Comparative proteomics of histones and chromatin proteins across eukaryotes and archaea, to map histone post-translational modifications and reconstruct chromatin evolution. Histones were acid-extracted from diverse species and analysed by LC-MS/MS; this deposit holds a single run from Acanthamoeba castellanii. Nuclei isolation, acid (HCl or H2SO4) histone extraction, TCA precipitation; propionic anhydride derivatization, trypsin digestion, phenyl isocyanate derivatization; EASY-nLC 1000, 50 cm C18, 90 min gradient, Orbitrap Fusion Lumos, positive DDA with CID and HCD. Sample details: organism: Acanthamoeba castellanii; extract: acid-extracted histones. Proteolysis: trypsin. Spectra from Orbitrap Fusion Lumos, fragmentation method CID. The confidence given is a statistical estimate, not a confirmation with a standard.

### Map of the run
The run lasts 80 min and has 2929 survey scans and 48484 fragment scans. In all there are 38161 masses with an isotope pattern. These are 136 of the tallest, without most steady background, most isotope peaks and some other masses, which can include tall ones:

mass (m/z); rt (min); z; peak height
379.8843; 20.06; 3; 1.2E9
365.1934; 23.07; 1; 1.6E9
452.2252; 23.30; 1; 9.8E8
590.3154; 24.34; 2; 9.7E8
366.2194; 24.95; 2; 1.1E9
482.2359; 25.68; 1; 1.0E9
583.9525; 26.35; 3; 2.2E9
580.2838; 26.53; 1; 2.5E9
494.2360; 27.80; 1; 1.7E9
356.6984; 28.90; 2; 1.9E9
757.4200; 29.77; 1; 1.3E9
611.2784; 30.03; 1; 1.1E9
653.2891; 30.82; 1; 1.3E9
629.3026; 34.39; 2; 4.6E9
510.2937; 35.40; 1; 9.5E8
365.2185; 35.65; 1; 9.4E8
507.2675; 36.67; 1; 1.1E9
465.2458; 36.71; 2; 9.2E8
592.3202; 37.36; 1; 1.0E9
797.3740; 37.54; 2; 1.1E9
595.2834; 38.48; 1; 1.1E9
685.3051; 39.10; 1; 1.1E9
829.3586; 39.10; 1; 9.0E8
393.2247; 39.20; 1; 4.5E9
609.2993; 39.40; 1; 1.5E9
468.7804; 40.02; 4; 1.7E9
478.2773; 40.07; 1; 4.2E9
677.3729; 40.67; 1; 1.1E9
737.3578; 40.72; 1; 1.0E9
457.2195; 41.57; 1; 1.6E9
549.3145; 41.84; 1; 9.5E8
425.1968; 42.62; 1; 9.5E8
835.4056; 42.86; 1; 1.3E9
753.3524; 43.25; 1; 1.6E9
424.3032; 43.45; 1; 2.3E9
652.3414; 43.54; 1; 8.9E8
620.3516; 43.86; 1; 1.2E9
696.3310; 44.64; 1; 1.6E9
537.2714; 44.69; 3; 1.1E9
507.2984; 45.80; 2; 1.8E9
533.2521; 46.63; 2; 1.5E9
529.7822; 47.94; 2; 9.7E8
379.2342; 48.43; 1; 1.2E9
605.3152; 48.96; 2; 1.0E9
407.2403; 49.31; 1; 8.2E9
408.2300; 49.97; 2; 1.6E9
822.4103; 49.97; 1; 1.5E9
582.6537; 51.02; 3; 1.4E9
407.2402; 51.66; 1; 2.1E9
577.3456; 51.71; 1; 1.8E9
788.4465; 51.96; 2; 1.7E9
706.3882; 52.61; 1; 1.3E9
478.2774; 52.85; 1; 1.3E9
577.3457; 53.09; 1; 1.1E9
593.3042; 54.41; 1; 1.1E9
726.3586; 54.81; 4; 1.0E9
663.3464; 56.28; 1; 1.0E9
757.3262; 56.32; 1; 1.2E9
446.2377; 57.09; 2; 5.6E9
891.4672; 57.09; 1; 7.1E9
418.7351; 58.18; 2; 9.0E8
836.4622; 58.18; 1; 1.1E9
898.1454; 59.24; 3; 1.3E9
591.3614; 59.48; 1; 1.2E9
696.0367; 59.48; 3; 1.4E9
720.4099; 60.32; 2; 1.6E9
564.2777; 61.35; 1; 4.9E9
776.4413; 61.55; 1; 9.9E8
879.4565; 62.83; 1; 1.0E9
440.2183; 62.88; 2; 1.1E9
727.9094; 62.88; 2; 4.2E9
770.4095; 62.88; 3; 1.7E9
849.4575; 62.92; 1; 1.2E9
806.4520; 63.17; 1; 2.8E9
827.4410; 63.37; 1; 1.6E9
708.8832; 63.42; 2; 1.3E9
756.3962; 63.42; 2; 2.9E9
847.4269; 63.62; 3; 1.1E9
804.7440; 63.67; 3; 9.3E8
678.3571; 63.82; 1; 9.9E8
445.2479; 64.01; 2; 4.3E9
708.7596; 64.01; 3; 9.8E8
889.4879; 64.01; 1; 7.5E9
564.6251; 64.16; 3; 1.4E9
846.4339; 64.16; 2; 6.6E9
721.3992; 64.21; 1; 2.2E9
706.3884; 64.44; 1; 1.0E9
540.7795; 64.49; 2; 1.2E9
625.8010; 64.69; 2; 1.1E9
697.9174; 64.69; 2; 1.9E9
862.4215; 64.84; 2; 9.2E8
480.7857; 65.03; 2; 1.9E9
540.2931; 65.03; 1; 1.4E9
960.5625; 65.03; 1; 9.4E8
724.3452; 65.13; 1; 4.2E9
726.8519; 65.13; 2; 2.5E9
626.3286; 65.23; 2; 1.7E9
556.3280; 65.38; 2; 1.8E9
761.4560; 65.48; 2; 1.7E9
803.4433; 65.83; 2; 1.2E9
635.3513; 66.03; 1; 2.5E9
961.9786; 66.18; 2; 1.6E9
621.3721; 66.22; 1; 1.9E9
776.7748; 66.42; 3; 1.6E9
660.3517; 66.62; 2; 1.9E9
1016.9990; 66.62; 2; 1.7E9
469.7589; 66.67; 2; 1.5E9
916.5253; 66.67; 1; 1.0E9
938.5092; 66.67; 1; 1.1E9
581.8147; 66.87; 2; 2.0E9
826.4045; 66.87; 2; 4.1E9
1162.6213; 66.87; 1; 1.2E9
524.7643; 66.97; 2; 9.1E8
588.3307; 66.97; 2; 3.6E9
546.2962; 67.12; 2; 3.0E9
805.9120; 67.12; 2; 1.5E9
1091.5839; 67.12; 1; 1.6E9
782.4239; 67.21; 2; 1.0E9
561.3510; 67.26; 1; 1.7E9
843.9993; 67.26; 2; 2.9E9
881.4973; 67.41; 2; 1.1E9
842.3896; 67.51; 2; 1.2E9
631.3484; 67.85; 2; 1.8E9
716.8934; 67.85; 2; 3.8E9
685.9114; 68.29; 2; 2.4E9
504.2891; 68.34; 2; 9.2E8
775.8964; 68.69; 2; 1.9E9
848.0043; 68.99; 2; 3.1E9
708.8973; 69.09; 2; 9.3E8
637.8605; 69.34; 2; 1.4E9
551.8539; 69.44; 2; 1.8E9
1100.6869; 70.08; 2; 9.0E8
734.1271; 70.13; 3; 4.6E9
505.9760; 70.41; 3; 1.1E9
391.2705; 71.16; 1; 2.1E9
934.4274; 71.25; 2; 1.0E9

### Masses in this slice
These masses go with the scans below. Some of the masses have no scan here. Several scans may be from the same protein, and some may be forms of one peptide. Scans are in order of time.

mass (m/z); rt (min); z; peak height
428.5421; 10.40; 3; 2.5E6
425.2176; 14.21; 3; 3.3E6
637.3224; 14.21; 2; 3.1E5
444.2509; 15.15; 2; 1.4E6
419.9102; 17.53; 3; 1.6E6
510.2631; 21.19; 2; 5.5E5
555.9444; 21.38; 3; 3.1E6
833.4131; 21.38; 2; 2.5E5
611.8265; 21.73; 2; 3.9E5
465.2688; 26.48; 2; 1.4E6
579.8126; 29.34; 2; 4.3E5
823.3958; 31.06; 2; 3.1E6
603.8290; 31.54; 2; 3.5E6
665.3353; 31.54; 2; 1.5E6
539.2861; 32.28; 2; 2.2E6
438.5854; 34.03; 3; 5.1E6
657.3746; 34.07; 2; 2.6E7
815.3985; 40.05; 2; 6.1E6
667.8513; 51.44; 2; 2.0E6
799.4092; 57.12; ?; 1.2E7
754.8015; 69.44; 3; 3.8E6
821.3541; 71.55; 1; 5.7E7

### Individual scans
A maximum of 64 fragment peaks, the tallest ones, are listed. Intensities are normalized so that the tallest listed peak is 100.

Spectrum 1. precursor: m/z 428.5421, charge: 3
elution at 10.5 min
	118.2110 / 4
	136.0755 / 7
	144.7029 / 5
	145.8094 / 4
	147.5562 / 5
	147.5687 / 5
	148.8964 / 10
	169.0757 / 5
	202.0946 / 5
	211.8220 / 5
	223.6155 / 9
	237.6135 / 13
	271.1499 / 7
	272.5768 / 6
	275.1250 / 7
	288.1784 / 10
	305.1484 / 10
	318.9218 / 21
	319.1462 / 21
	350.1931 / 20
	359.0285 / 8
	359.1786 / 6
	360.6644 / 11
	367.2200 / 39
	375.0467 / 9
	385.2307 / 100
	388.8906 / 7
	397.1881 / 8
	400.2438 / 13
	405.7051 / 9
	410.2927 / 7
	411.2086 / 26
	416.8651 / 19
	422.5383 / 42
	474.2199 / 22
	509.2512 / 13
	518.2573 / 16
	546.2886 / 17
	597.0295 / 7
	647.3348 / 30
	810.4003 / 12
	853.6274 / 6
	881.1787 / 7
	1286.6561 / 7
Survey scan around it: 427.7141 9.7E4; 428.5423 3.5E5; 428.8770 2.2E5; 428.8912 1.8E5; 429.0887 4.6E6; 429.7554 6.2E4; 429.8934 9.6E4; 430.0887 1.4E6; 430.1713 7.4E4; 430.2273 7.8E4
Ranking:
1. HHQAYTDGLNK (98%)
Fragment matches:
ion	m/z
imm(Y)	136.0755
b3^2+	202.0946
b4^2+	237.6135
b2	275.1250
b5^2+	319.1462
b6-H2O^2+	360.6644
y7-NH3^2+	397.1881
y7^2+	405.7051
precursor-H2O^3+	422.5383
b4	474.2199
y5	546.2886
y6	647.3348
y7	810.4003

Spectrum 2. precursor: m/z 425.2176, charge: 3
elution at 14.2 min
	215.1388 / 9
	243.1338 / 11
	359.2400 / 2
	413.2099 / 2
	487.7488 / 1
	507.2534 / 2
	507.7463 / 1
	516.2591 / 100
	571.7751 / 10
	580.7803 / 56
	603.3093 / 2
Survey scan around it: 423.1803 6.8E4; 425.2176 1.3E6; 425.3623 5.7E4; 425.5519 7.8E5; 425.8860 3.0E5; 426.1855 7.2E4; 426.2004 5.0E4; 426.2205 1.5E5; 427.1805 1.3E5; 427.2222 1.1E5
Ranking:
1. IEGNEKDELAR (99%)
Fragment matches:
ion	m/z
a2	215.1388
b2	243.1338
y3	359.2400
y8^2+	487.7488
y9-H2O^2+	507.2534
y9-NH3^2+	507.7463
y9^2+	516.2591
y10-H2O^2+	571.7751
y10^2+	580.7803
y5	603.3093

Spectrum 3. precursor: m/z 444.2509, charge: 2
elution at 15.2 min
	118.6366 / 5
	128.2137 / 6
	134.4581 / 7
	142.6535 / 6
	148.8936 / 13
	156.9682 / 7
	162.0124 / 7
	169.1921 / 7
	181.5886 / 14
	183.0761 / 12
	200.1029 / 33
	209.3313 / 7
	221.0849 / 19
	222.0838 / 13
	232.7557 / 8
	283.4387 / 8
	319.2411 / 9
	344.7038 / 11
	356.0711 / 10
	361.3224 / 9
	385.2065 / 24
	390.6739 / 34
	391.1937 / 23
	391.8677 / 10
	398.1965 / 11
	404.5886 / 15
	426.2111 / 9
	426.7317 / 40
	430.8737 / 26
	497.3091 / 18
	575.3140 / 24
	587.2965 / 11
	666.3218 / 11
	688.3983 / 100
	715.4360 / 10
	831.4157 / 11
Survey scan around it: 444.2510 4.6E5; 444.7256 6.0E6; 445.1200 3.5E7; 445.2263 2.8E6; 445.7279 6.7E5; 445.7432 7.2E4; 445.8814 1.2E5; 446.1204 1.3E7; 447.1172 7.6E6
Ranking:
1. AQLK(prop)SER (90%)
Fragment matches:
ion	m/z
b2-NH3	183.0761
b2	200.1029
y5^2+	344.7038
y3	391.1937
b4	497.3091
y4	575.3140
y5	688.3983

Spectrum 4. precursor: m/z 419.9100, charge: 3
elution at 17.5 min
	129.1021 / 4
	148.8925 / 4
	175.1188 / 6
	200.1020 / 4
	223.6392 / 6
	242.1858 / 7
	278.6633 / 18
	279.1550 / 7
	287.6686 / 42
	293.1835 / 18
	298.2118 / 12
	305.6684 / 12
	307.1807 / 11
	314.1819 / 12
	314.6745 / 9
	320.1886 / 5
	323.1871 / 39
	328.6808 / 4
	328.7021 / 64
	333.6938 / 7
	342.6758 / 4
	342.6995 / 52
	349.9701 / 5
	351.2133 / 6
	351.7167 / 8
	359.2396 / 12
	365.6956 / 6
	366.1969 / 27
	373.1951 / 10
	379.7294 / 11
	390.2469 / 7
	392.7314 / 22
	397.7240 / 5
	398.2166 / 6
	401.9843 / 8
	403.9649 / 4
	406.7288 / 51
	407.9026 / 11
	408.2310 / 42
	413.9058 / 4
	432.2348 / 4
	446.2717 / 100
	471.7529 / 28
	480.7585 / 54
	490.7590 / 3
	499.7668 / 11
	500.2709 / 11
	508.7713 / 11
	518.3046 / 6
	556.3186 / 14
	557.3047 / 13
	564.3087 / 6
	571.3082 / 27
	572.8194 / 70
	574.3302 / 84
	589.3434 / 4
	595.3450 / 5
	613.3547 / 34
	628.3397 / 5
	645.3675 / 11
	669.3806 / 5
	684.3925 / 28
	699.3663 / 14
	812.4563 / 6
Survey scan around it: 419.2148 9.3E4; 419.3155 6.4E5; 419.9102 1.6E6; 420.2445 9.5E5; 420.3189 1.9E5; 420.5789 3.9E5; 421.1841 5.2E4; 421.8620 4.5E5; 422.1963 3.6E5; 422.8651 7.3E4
Ranking:
1. IKEEIAQSK(prop)R (90%)
Fragment matches:
ion	m/z
y1	175.1188
int. AQ	200.1020
y3^2+	223.6392
b2	242.1858
y4-H2O^2+	278.6633
y4-NH3^2+	279.1550
y4^2+	287.6686
b5^2+	307.1807
y5-H2O^2+	314.1819
y5-NH3^2+	314.6745
y5^2+	323.1871
b6-H2O^2+	333.6938
b6^2+	342.6995
y2	359.2396
y6^2+	379.7294
b7-H2O^2+	397.7240
b7-NH3^2+	398.2166
b7^2+	406.7288
precursor-H2O^3+	413.9058
y3	446.2717
y8-H2O^2+	499.7668
b4	500.2709
y8^2+	508.7713
y4-H2O	556.3186
y4-NH3	557.3047
y9-NH3^2+	564.3087
y9^2+	572.8194
y4	574.3302
b5-H2O	595.3450
b5	613.3547
y5-NH3	628.3397
y5	645.3675
b6	684.3925
b7	812.4563

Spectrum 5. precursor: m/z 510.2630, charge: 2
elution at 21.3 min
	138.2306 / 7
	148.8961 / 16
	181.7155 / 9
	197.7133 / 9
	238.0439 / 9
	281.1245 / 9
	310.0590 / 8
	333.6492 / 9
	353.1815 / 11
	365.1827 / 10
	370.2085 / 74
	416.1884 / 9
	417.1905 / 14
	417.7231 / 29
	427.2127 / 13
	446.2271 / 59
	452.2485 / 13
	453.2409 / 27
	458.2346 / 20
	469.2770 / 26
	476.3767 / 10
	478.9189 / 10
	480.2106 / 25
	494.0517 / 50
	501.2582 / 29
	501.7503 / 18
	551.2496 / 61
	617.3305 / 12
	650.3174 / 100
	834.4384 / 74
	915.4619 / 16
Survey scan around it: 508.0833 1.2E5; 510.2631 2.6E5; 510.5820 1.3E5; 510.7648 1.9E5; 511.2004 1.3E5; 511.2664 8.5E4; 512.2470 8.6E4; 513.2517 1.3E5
Ranking:
1. NAK(prop)VADMSK (90%)
Fragment matches:
ion	m/z
b3-NH3	353.1815
y3	365.1827
b3	370.2085
y7^2+	417.7231
b4-NH3	452.2485
y8^2+	453.2409
b4	469.2770
y4	480.2106
precursor-H2O^2+	501.2582
precursor-NH3^2+	501.7503
y5	551.2496
y6	650.3174
y7	834.4384

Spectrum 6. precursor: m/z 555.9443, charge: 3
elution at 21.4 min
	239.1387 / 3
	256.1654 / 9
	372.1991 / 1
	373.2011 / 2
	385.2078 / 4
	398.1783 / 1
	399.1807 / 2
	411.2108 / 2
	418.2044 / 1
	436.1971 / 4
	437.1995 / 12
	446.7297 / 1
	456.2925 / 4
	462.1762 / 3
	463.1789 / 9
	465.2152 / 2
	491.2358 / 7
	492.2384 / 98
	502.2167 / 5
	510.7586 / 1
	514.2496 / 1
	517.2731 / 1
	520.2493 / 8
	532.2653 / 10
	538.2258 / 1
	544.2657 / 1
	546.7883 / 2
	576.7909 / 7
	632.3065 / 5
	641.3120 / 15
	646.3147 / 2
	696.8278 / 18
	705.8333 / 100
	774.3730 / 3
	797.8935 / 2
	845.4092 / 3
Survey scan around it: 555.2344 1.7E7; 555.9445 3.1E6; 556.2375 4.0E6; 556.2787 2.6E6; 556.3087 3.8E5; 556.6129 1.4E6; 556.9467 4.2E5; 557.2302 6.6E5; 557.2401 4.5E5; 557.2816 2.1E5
Ranking:
1. AK(prop)EELGHAQEVNER (90%)
Fragment matches:
ion	m/z
b2-NH3	239.1387
b2	256.1654
b3	385.2078
b7^2+	411.2108
y3	418.2044
b8^2+	446.7297
b9^2+	510.7586
b4	514.2496
y4	517.2731
y9^2+	520.2493
y13^3+	532.2653
y10^2+	576.7909
y11-H2O^2+	632.3065
y11^2+	641.3120
y5	646.3147
y12-H2O^2+	696.8278
y12^2+	705.8333
y6	774.3730
y13^2+	797.8935
y7	845.4092

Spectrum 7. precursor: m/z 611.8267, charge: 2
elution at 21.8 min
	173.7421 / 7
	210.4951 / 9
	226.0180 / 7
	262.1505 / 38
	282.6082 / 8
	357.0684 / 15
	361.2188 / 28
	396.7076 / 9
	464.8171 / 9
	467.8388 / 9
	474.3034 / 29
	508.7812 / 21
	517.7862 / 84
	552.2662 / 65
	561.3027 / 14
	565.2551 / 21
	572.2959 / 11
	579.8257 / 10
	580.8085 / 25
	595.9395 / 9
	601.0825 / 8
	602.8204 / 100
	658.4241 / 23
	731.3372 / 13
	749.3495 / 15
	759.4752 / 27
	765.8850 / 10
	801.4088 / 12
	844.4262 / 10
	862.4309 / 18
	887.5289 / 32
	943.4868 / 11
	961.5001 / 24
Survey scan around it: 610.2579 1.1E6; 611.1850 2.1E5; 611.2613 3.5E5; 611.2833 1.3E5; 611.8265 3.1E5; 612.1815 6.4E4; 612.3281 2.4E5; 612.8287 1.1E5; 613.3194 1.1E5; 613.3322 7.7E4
Ranking:
1. TSM(ox)QTK(prop)IVSR (90%)
Fragment matches:
ion	m/z
y2	262.1505
y3	361.2188
y4	474.3034
y8-H2O^2+	508.7812
y8^2+	517.7862
y9^2+	561.3027
precursor-CH4SO^2+	579.8257
precursor-H2O^2+	602.8204
y5	658.4241
b6-H2O	731.3372
b6	749.3495
y6	759.4752
b7-H2O	844.4262
b7	862.4309
y7	887.5289
b8-H2O	943.4868
b8	961.5001

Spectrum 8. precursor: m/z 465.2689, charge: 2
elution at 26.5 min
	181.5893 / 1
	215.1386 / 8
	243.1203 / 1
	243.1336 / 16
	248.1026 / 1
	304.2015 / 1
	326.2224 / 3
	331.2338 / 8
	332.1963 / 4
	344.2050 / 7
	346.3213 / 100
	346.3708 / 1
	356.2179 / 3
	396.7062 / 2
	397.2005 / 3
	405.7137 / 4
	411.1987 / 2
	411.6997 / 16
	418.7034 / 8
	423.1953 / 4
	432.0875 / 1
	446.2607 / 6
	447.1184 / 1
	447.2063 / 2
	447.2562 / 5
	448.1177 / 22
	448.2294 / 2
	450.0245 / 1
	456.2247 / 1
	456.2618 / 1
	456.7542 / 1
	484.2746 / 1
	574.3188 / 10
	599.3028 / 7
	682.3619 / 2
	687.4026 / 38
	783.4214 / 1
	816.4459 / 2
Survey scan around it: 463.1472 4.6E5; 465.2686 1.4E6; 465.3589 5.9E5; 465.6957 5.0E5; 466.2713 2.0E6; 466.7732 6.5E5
Ranking:
1. LEIQDK(prop)K (85%)
2. none of these (15%)
Fragment matches:
ion	m/z
a2	215.1386
b2	243.1336
y2	331.2338
y5^2+	344.2050
b3	356.2179
y3	446.2607
precursor-H2O^2+	456.2618
precursor-NH3^2+	456.7542
b4	484.2746
y4	574.3188
b5	599.3028
y5	687.4026
b6	783.4214
y6	816.4459

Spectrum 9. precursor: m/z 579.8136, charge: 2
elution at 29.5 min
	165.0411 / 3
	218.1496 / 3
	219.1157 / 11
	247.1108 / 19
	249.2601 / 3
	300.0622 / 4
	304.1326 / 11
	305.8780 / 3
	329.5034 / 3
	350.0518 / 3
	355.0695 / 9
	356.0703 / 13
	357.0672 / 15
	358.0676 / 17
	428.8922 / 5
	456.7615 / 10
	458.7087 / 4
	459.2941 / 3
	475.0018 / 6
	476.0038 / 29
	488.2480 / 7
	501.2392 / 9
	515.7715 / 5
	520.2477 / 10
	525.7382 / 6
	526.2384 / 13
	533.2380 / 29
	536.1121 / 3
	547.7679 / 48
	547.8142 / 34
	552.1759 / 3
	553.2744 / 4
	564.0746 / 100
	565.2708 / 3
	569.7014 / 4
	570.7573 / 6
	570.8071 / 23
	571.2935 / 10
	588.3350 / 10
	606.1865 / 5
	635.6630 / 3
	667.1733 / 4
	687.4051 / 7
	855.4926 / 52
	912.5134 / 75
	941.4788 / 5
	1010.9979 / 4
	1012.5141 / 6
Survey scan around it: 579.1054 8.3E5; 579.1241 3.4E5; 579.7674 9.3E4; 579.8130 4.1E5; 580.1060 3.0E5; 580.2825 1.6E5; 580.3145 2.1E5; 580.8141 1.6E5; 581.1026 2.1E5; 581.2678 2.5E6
Ranking:
1. M(ox)VGPAVEQIAK (99%)
Fragment matches:
ion	m/z
y2	218.1496
a2	219.1157
b2	247.1108
b3	304.1326
y9^2+	456.7615
y4	459.2941
precursor-CH4SO^2+	547.8142
b6-H2O	553.2744
precursor-H2O^2+	570.8071
b6	571.2935
y5	588.3350
y6	687.4051
y8	855.4926
y9	912.5134
b9	941.4788
b10	1012.5141

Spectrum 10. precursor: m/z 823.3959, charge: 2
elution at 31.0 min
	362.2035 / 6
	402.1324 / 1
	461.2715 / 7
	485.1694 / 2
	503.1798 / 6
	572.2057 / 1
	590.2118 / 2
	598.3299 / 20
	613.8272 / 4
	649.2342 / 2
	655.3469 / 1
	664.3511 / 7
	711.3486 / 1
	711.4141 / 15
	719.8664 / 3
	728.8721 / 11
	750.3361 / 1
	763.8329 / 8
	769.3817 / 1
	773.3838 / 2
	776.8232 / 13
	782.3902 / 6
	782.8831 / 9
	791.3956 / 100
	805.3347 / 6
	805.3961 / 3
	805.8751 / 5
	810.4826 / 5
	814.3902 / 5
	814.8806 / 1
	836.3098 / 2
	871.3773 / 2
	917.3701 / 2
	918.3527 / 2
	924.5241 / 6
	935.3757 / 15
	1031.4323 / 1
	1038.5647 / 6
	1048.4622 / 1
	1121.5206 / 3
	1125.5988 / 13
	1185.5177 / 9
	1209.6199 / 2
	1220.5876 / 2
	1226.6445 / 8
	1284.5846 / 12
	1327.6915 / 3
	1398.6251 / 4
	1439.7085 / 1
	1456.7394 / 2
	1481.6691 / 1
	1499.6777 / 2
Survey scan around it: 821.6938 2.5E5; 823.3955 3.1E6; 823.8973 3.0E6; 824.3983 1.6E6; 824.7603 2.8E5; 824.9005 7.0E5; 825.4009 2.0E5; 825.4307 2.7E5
Ranking:
1. (ac)-M(ox)ETTSNNVLHVNTK (99%)
Fragment matches:
ion	m/z
y3	362.2035
b3-H2O	402.1324
y4	461.2715
b4-H2O	503.1798
b5-H2O	590.2118
y5	598.3299
y11^2+	613.8272
y12-H2O^2+	655.3469
y12^2+	664.3511
y6	711.4141
y13-H2O^2+	719.8664
y13^2+	728.8721
b13^2+	750.3361
precursor-CH4SO^2+	791.3956
y7	810.4826
precursor-H2O^2+	814.3902
precursor-NH3^2+	814.8806
b7	836.3098
b8-CH4SO	871.3773
b8-H2O	917.3701
b8-NH3	918.3527
y8	924.5241
b8	935.3757
b9-NH3	1031.4323
y9	1038.5647
b9	1048.4622
b10-CH4SO	1121.5206
y10	1125.5988
b10	1185.5177
y11-NH3	1209.6199
b11-CH4SO	1220.5876
y11	1226.6445
b11	1284.5846
y12	1327.6915
b12	1398.6251
y13-NH3	1439.7085
y13	1456.7394
b13-H2O	1481.6691
b13	1499.6777

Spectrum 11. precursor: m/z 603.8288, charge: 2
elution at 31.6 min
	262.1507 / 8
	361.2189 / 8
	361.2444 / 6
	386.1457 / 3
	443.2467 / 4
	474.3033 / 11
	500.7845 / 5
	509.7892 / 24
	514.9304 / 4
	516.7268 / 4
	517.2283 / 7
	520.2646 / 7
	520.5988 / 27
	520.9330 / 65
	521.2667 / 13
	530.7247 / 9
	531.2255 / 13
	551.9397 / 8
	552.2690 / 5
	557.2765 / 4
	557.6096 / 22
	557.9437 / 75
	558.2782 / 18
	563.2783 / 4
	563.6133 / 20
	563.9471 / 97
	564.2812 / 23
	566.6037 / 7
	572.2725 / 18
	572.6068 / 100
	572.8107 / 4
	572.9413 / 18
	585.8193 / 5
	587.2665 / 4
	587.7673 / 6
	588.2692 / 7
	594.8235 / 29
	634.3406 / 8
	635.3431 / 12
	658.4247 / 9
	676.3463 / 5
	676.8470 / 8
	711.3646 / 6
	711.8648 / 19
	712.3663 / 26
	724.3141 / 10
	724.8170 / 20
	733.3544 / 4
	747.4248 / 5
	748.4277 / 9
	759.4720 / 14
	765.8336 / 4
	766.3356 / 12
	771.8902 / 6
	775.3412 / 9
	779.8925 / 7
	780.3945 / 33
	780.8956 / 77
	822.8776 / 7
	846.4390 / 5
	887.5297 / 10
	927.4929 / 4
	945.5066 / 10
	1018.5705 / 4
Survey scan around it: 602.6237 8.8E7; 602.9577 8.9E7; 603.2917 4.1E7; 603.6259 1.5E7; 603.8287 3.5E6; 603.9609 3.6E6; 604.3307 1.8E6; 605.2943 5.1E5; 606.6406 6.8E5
Compared with scan 7, this peptide measures about 16.00 Da lighter. The peaks in common include scan 7's y2, y3, y4, y5, y6 and y7. Moved by the same mass, divided by the ion's charge: that scan's b6 to 733.3544, b7 to 846.4390, b8 to 945.5066, y8^2+ to 509.7892.
Ranking:
1. TSMQTK(prop)IVSR (90%)
Fragment matches:
ion	m/z
y2	262.1507
y3	361.2189
y4	474.3033
y8-H2O^2+	500.7845
y8^2+	509.7892
b5-H2O	531.2255
precursor-H2O^2+	594.8235
y5	658.4247
b6	733.3544
y6	759.4720
b7	846.4390
y7	887.5297
b8-H2O	927.4929
b8	945.5066
y8	1018.5705

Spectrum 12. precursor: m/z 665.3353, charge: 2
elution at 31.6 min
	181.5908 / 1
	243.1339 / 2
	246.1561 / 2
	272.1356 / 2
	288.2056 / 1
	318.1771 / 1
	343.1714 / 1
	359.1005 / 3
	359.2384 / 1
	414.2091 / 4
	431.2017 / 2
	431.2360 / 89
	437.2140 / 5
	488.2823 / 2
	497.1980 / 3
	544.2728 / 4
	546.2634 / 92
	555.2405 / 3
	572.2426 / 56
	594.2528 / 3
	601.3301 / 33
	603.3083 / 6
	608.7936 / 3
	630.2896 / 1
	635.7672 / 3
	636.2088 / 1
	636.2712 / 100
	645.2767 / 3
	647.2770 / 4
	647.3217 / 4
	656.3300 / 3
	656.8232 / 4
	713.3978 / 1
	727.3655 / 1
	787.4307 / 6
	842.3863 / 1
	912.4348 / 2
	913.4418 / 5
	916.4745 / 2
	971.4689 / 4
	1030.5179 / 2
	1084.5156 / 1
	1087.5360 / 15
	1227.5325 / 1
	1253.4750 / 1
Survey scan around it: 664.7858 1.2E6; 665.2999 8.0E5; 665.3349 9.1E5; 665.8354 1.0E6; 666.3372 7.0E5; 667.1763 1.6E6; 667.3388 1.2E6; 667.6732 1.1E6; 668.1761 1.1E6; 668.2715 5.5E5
Ranking:
1. IEGNEK(prop)DELAR (40%)
2. none of these (60%)
Fragment matches:
ion	m/z
b2	243.1339
y2	246.1561
y3	359.2384
y4	488.2823
y9^2+	544.2728
y5	603.3083
y10^2+	608.7936
precursor-H2O^2+	656.3300
precursor-NH3^2+	656.8232
b6	727.3655
y6	787.4307
b7	842.3863
y7	916.4745
y8	1030.5179
b9	1084.5156
y9	1087.5360

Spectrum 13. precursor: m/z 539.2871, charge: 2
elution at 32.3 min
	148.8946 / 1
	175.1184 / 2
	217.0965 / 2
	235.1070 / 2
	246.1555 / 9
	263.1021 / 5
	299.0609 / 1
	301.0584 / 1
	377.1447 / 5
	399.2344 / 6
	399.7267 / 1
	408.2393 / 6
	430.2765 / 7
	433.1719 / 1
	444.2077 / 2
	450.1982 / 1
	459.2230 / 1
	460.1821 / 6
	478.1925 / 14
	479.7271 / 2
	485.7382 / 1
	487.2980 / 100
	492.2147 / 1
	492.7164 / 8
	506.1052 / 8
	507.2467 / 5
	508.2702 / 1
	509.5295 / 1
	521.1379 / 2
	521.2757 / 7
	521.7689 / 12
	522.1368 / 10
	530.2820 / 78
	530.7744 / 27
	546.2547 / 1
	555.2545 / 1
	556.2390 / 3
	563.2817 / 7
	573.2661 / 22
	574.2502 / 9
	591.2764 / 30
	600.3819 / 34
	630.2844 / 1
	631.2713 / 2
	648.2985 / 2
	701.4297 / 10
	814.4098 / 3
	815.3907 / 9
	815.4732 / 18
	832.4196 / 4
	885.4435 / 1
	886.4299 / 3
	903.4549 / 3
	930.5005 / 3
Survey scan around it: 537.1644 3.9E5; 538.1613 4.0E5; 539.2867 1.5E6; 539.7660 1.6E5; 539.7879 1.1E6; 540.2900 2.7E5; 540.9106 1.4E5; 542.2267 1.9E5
Ranking:
1. FDNTLGK(prop)AR (90%)
Fragment matches:
ion	m/z
y1	175.1184
a2	235.1070
y2	246.1555
b2	263.1021
b3	377.1447
y7-H2O^2+	399.2344
y7-NH3^2+	399.7267
y7^2+	408.2393
y3	430.2765
int. DNTL	444.2077
a4	450.1982
b4-H2O	460.1821
b4	478.1925
y4	487.2980
precursor-H2O^2+	530.2820
precursor-NH3^2+	530.7744
a5	563.2817
b5-H2O	573.2661
b5-NH3	574.2502
b5	591.2764
y5	600.3819
b6-H2O	630.2844
b6-NH3	631.2713
b6	648.2985
y6	701.4297
b7-H2O	814.4098
b7-NH3	815.3907
y7	815.4732
b7	832.4196
b8-H2O	885.4435
b8-NH3	886.4299
b8	903.4549
y8	930.5005

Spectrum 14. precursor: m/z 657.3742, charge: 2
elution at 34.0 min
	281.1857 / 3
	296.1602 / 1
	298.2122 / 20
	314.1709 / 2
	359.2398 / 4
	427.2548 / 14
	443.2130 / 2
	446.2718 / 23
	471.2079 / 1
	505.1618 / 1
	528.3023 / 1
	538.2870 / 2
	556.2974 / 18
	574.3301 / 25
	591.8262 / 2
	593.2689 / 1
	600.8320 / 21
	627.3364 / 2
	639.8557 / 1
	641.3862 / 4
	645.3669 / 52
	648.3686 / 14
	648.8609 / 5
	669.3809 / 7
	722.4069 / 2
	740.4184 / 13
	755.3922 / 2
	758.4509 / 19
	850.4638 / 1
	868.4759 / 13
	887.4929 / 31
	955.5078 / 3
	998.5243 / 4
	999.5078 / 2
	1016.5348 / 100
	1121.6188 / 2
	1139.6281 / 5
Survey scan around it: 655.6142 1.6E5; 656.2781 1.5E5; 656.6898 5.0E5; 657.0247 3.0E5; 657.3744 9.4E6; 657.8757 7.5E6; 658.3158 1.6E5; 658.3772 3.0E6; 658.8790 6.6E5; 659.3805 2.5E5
Compared with scan 4, the neutral mass is about 56.03 Da heavier. The peaks in common include scan 4's y2, y3, y4 and y5. Moved by the same mass: that scan's b2 to 298.2122, b4 to 556.2974, b5 to 669.3809, b6 to 740.4184, b7 to 868.4759.
Ranking:
1. IK(prop)EEIAQSK(prop)R (90%)
Fragment matches:
ion	m/z
b2-NH3	281.1857
int. K(prop)E-H2O	296.1602
b2	298.2122
int. K(prop)E	314.1709
y2	359.2398
b3	427.2548
int. K(prop)EE	443.2130
y3	446.2718
a4	528.3023
b4-H2O	538.2870
b4	556.2974
y4	574.3301
y9-H2O^2+	591.8262
y9^2+	600.8320
a5	641.3862
y5	645.3669
precursor-H2O^2+	648.3686
precursor-NH3^2+	648.8609
b5	669.3809
b6-H2O	722.4069
b6	740.4184
y6	758.4509
b7-H2O	850.4638
b7	868.4759
y7	887.4929
b8	955.5078
y8-H2O	998.5243
y8-NH3	999.5078
y8	1016.5348
b9-H2O	1121.6188
b9	1139.6281

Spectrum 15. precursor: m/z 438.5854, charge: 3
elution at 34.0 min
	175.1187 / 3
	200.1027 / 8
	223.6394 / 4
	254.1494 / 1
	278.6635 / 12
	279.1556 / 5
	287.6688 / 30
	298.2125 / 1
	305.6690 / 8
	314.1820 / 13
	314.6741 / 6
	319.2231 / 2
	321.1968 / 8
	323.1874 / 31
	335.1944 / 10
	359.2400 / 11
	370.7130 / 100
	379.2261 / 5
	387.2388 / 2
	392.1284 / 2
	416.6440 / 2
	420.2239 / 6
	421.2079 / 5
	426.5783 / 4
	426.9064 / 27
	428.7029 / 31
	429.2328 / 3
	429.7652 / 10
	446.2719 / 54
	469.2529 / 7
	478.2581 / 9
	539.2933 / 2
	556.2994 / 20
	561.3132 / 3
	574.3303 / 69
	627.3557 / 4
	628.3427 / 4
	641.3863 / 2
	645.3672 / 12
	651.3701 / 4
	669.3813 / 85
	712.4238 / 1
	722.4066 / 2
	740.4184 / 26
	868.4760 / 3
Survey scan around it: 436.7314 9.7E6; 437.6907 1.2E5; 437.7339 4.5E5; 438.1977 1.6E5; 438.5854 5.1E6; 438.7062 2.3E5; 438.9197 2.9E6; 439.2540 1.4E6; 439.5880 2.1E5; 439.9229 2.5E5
Same neutral mass and time as scan 14, whose b4, b5, b6, b7, y2, y3, y4 and y5 recur. So it is probably the same peptide, though this scan can't settle it alone.
Ranking: no confident match

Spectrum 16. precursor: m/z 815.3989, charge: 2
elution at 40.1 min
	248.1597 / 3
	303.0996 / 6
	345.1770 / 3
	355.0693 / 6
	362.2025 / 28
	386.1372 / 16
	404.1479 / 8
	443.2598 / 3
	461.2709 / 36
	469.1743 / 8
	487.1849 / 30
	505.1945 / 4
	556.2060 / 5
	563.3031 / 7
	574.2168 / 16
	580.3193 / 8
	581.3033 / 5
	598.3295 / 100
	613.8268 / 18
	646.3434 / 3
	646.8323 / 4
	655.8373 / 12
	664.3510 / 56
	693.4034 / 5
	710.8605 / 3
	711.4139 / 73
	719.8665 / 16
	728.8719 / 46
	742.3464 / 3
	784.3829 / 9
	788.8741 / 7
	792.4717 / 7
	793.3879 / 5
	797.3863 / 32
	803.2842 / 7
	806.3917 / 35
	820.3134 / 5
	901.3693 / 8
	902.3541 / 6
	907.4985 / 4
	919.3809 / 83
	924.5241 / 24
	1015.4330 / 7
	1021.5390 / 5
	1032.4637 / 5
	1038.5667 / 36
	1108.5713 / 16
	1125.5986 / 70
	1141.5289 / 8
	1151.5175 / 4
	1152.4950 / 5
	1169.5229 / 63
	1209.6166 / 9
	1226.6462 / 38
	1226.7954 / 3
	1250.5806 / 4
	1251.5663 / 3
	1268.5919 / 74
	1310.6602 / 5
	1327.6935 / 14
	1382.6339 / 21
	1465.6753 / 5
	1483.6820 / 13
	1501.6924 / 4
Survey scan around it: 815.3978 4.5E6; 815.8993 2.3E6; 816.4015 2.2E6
Compared with scan 10, this peptide measures about 15.99 Da lighter. Shared peaks include scan 10's y8, y9, y10, y11, y11^2+, y12, y12^2+ and y13^2+. Moved by the same mass: that scan's b7 to 820.3134, b8 to 919.3809, b9 to 1032.4637, b10 to 1169.5229, b11 to 1268.5919.
Ranking:
1. (ac)-METTSNNVLHVNTK (99%)
Fragment matches:
ion	m/z
y2	248.1597
b2	303.0996
y3-NH3	345.1770
y3	362.2025
b3-H2O	386.1372
b3	404.1479
y4-H2O	443.2598
y4	461.2709
b4-H2O	487.1849
b4	505.1945
y10^2+	563.3031
b5-H2O	574.2168
y5-H2O	580.3193
y5-NH3	581.3033
y5	598.3295
y11^2+	613.8268
y12-NH3^2+	655.8373
y12^2+	664.3510
y6-H2O	693.4034
y6	711.4139
y13-H2O^2+	719.8665
y13^2+	728.8719
b13^2+	742.3464
y7-H2O	792.4717
b7-NH3	803.2842
precursor-H2O^2+	806.3917
b7	820.3134
b8-H2O	901.3693
b8-NH3	902.3541
y8-NH3	907.4985
b8	919.3809
y8	924.5241
b9-NH3	1015.4330
y9-NH3	1021.5390
b9	1032.4637
y9	1038.5667
y10-NH3	1108.5713
y10	1125.5986
a10	1141.5289
b10-H2O	1151.5175
b10-NH3	1152.4950
b10	1169.5229
y11-NH3	1209.6166
y11	1226.6462
b11-H2O	1250.5806
b11-NH3	1251.5663
b11	1268.5919
y12-NH3	1310.6602
y12	1327.6935
b12	1382.6339
b13-H2O	1465.6753
b13	1483.6820

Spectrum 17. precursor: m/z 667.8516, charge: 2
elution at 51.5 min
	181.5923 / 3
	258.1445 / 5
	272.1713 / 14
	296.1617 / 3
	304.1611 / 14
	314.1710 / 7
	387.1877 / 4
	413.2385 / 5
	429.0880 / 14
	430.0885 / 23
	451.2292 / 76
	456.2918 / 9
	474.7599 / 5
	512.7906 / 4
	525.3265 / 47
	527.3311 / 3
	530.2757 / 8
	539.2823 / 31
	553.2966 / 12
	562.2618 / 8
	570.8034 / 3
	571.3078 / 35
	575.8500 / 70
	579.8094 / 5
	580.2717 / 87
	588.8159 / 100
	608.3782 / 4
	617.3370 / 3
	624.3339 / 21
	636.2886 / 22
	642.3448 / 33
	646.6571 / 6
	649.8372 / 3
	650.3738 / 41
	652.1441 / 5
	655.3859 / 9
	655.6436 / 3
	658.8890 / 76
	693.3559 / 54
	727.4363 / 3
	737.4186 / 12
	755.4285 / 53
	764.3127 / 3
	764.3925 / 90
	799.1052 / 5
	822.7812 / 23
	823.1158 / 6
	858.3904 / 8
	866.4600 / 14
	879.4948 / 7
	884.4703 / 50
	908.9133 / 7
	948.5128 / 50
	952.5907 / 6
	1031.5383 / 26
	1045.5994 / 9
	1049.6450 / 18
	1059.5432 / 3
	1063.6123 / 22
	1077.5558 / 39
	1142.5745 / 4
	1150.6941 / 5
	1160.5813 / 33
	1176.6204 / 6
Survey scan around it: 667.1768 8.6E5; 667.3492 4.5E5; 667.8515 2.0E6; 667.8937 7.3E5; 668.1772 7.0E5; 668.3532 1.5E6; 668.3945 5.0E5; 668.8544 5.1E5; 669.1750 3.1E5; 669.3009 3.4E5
Ranking:
1. SAVEK(prop)ALEFER (90%)
Fragment matches:
ion	m/z
b3	258.1445
int. EK(prop)-H2O	296.1617
y2	304.1611
int. EK(prop)	314.1710
b4	387.1877
int. VEK(prop)	413.2385
y3	451.2292
y7^2+	474.7599
y8-H2O^2+	530.2757
y8^2+	539.2823
b5-H2O	553.2966
y4-H2O	562.2618
b5	571.3078
y9-H2O^2+	579.8094
y4	580.2717
y9^2+	588.8159
y10^2+	624.3339
b6	642.3448
y5	693.3559
a7	727.4363
b7-H2O	737.4186
b7	755.4285
y6	764.3925
b8-H2O	866.4600
b8	884.4703
y7	948.5128
b9	1031.5383
y8-H2O	1059.5432
y8	1077.5558
b10-H2O	1142.5745
b10	1160.5813
y9	1176.6204

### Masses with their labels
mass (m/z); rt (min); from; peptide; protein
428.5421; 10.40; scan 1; HHQAYTDGLNK; sodA
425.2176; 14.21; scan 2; IEGNEKDELAR; thsA
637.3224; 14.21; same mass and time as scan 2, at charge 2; IEGNEKDELAR; thsA
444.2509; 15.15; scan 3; AQLK(prop)SER; Uncharacterized protein (A0A060HM55)
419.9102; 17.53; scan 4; IKEEIAQSK(prop)R; Uncharacterized protein (A0A060HM55)
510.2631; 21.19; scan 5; NAK(prop)VADMSK; thsA
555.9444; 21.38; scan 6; AK(prop)EELGHAQEVNER; dps5
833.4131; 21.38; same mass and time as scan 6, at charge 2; AK(prop)EELGHAQEVNER; dps5
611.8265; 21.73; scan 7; TSM(ox)QTK(prop)IVSR; thsA
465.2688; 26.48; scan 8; LEIQDK(prop)K; dps5
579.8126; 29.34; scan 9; M(ox)VGPAVEQIAK; trxA2
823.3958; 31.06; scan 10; (ac)-M(ox)ETTSNNVLHVNTK; trxA2
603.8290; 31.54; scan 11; TSMQTK(prop)IVSR; thsA
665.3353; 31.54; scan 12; IEGNEK(prop)DELAR (only a guess); thsA, if the peptide is right
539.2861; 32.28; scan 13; FDNTLGK(prop)AR; Roadblock/LAMTOR2 domain-containing protein (A0A060HN49)
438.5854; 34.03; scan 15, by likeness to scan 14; IK(prop)EEIAQSK(prop)R; Uncharacterized protein (A0A060HM55)
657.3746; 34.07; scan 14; IK(prop)EEIAQSK(prop)R; Uncharacterized protein (A0A060HM55)
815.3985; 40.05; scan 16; (ac)-METTSNNVLHVNTK; trxA2
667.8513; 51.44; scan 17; SAVEK(prop)ALEFER; dps5
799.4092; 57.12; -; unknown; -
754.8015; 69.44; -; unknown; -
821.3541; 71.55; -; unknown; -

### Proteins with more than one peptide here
- Scans 2, 5, 7 and 11: 3 peptides of Archaeal thermosome (thsA, A0A060HVX6, Nitrososphaera viennensis). These scans cover residues 150-160, 164-173 and 487-495 of its 554 residues. Scan 12 may belong here too.
- Scans 3, 4 and 14: 2 peptides of Uncharacterized protein (NVIE_022930, A0A060HM55, Nitrososphaera viennensis). These scans cover residues 14-20 and 27-36 of its 42 residues.
- Scans 6, 8 and 17: 3 peptides of Putative ferritin, Dps family protein (dps5, A0A060HW00, Nitrososphaera viennensis). These scans cover residues 56-69, 103-113 and 158-164 of its 164 residues.
- Scans 9, 10 and 16: 2 peptides of Thioredoxin (trxA2, A0A060HW80, Nitrososphaera viennensis). These scans cover residues 1-14 and 41-51 of its 114 residues.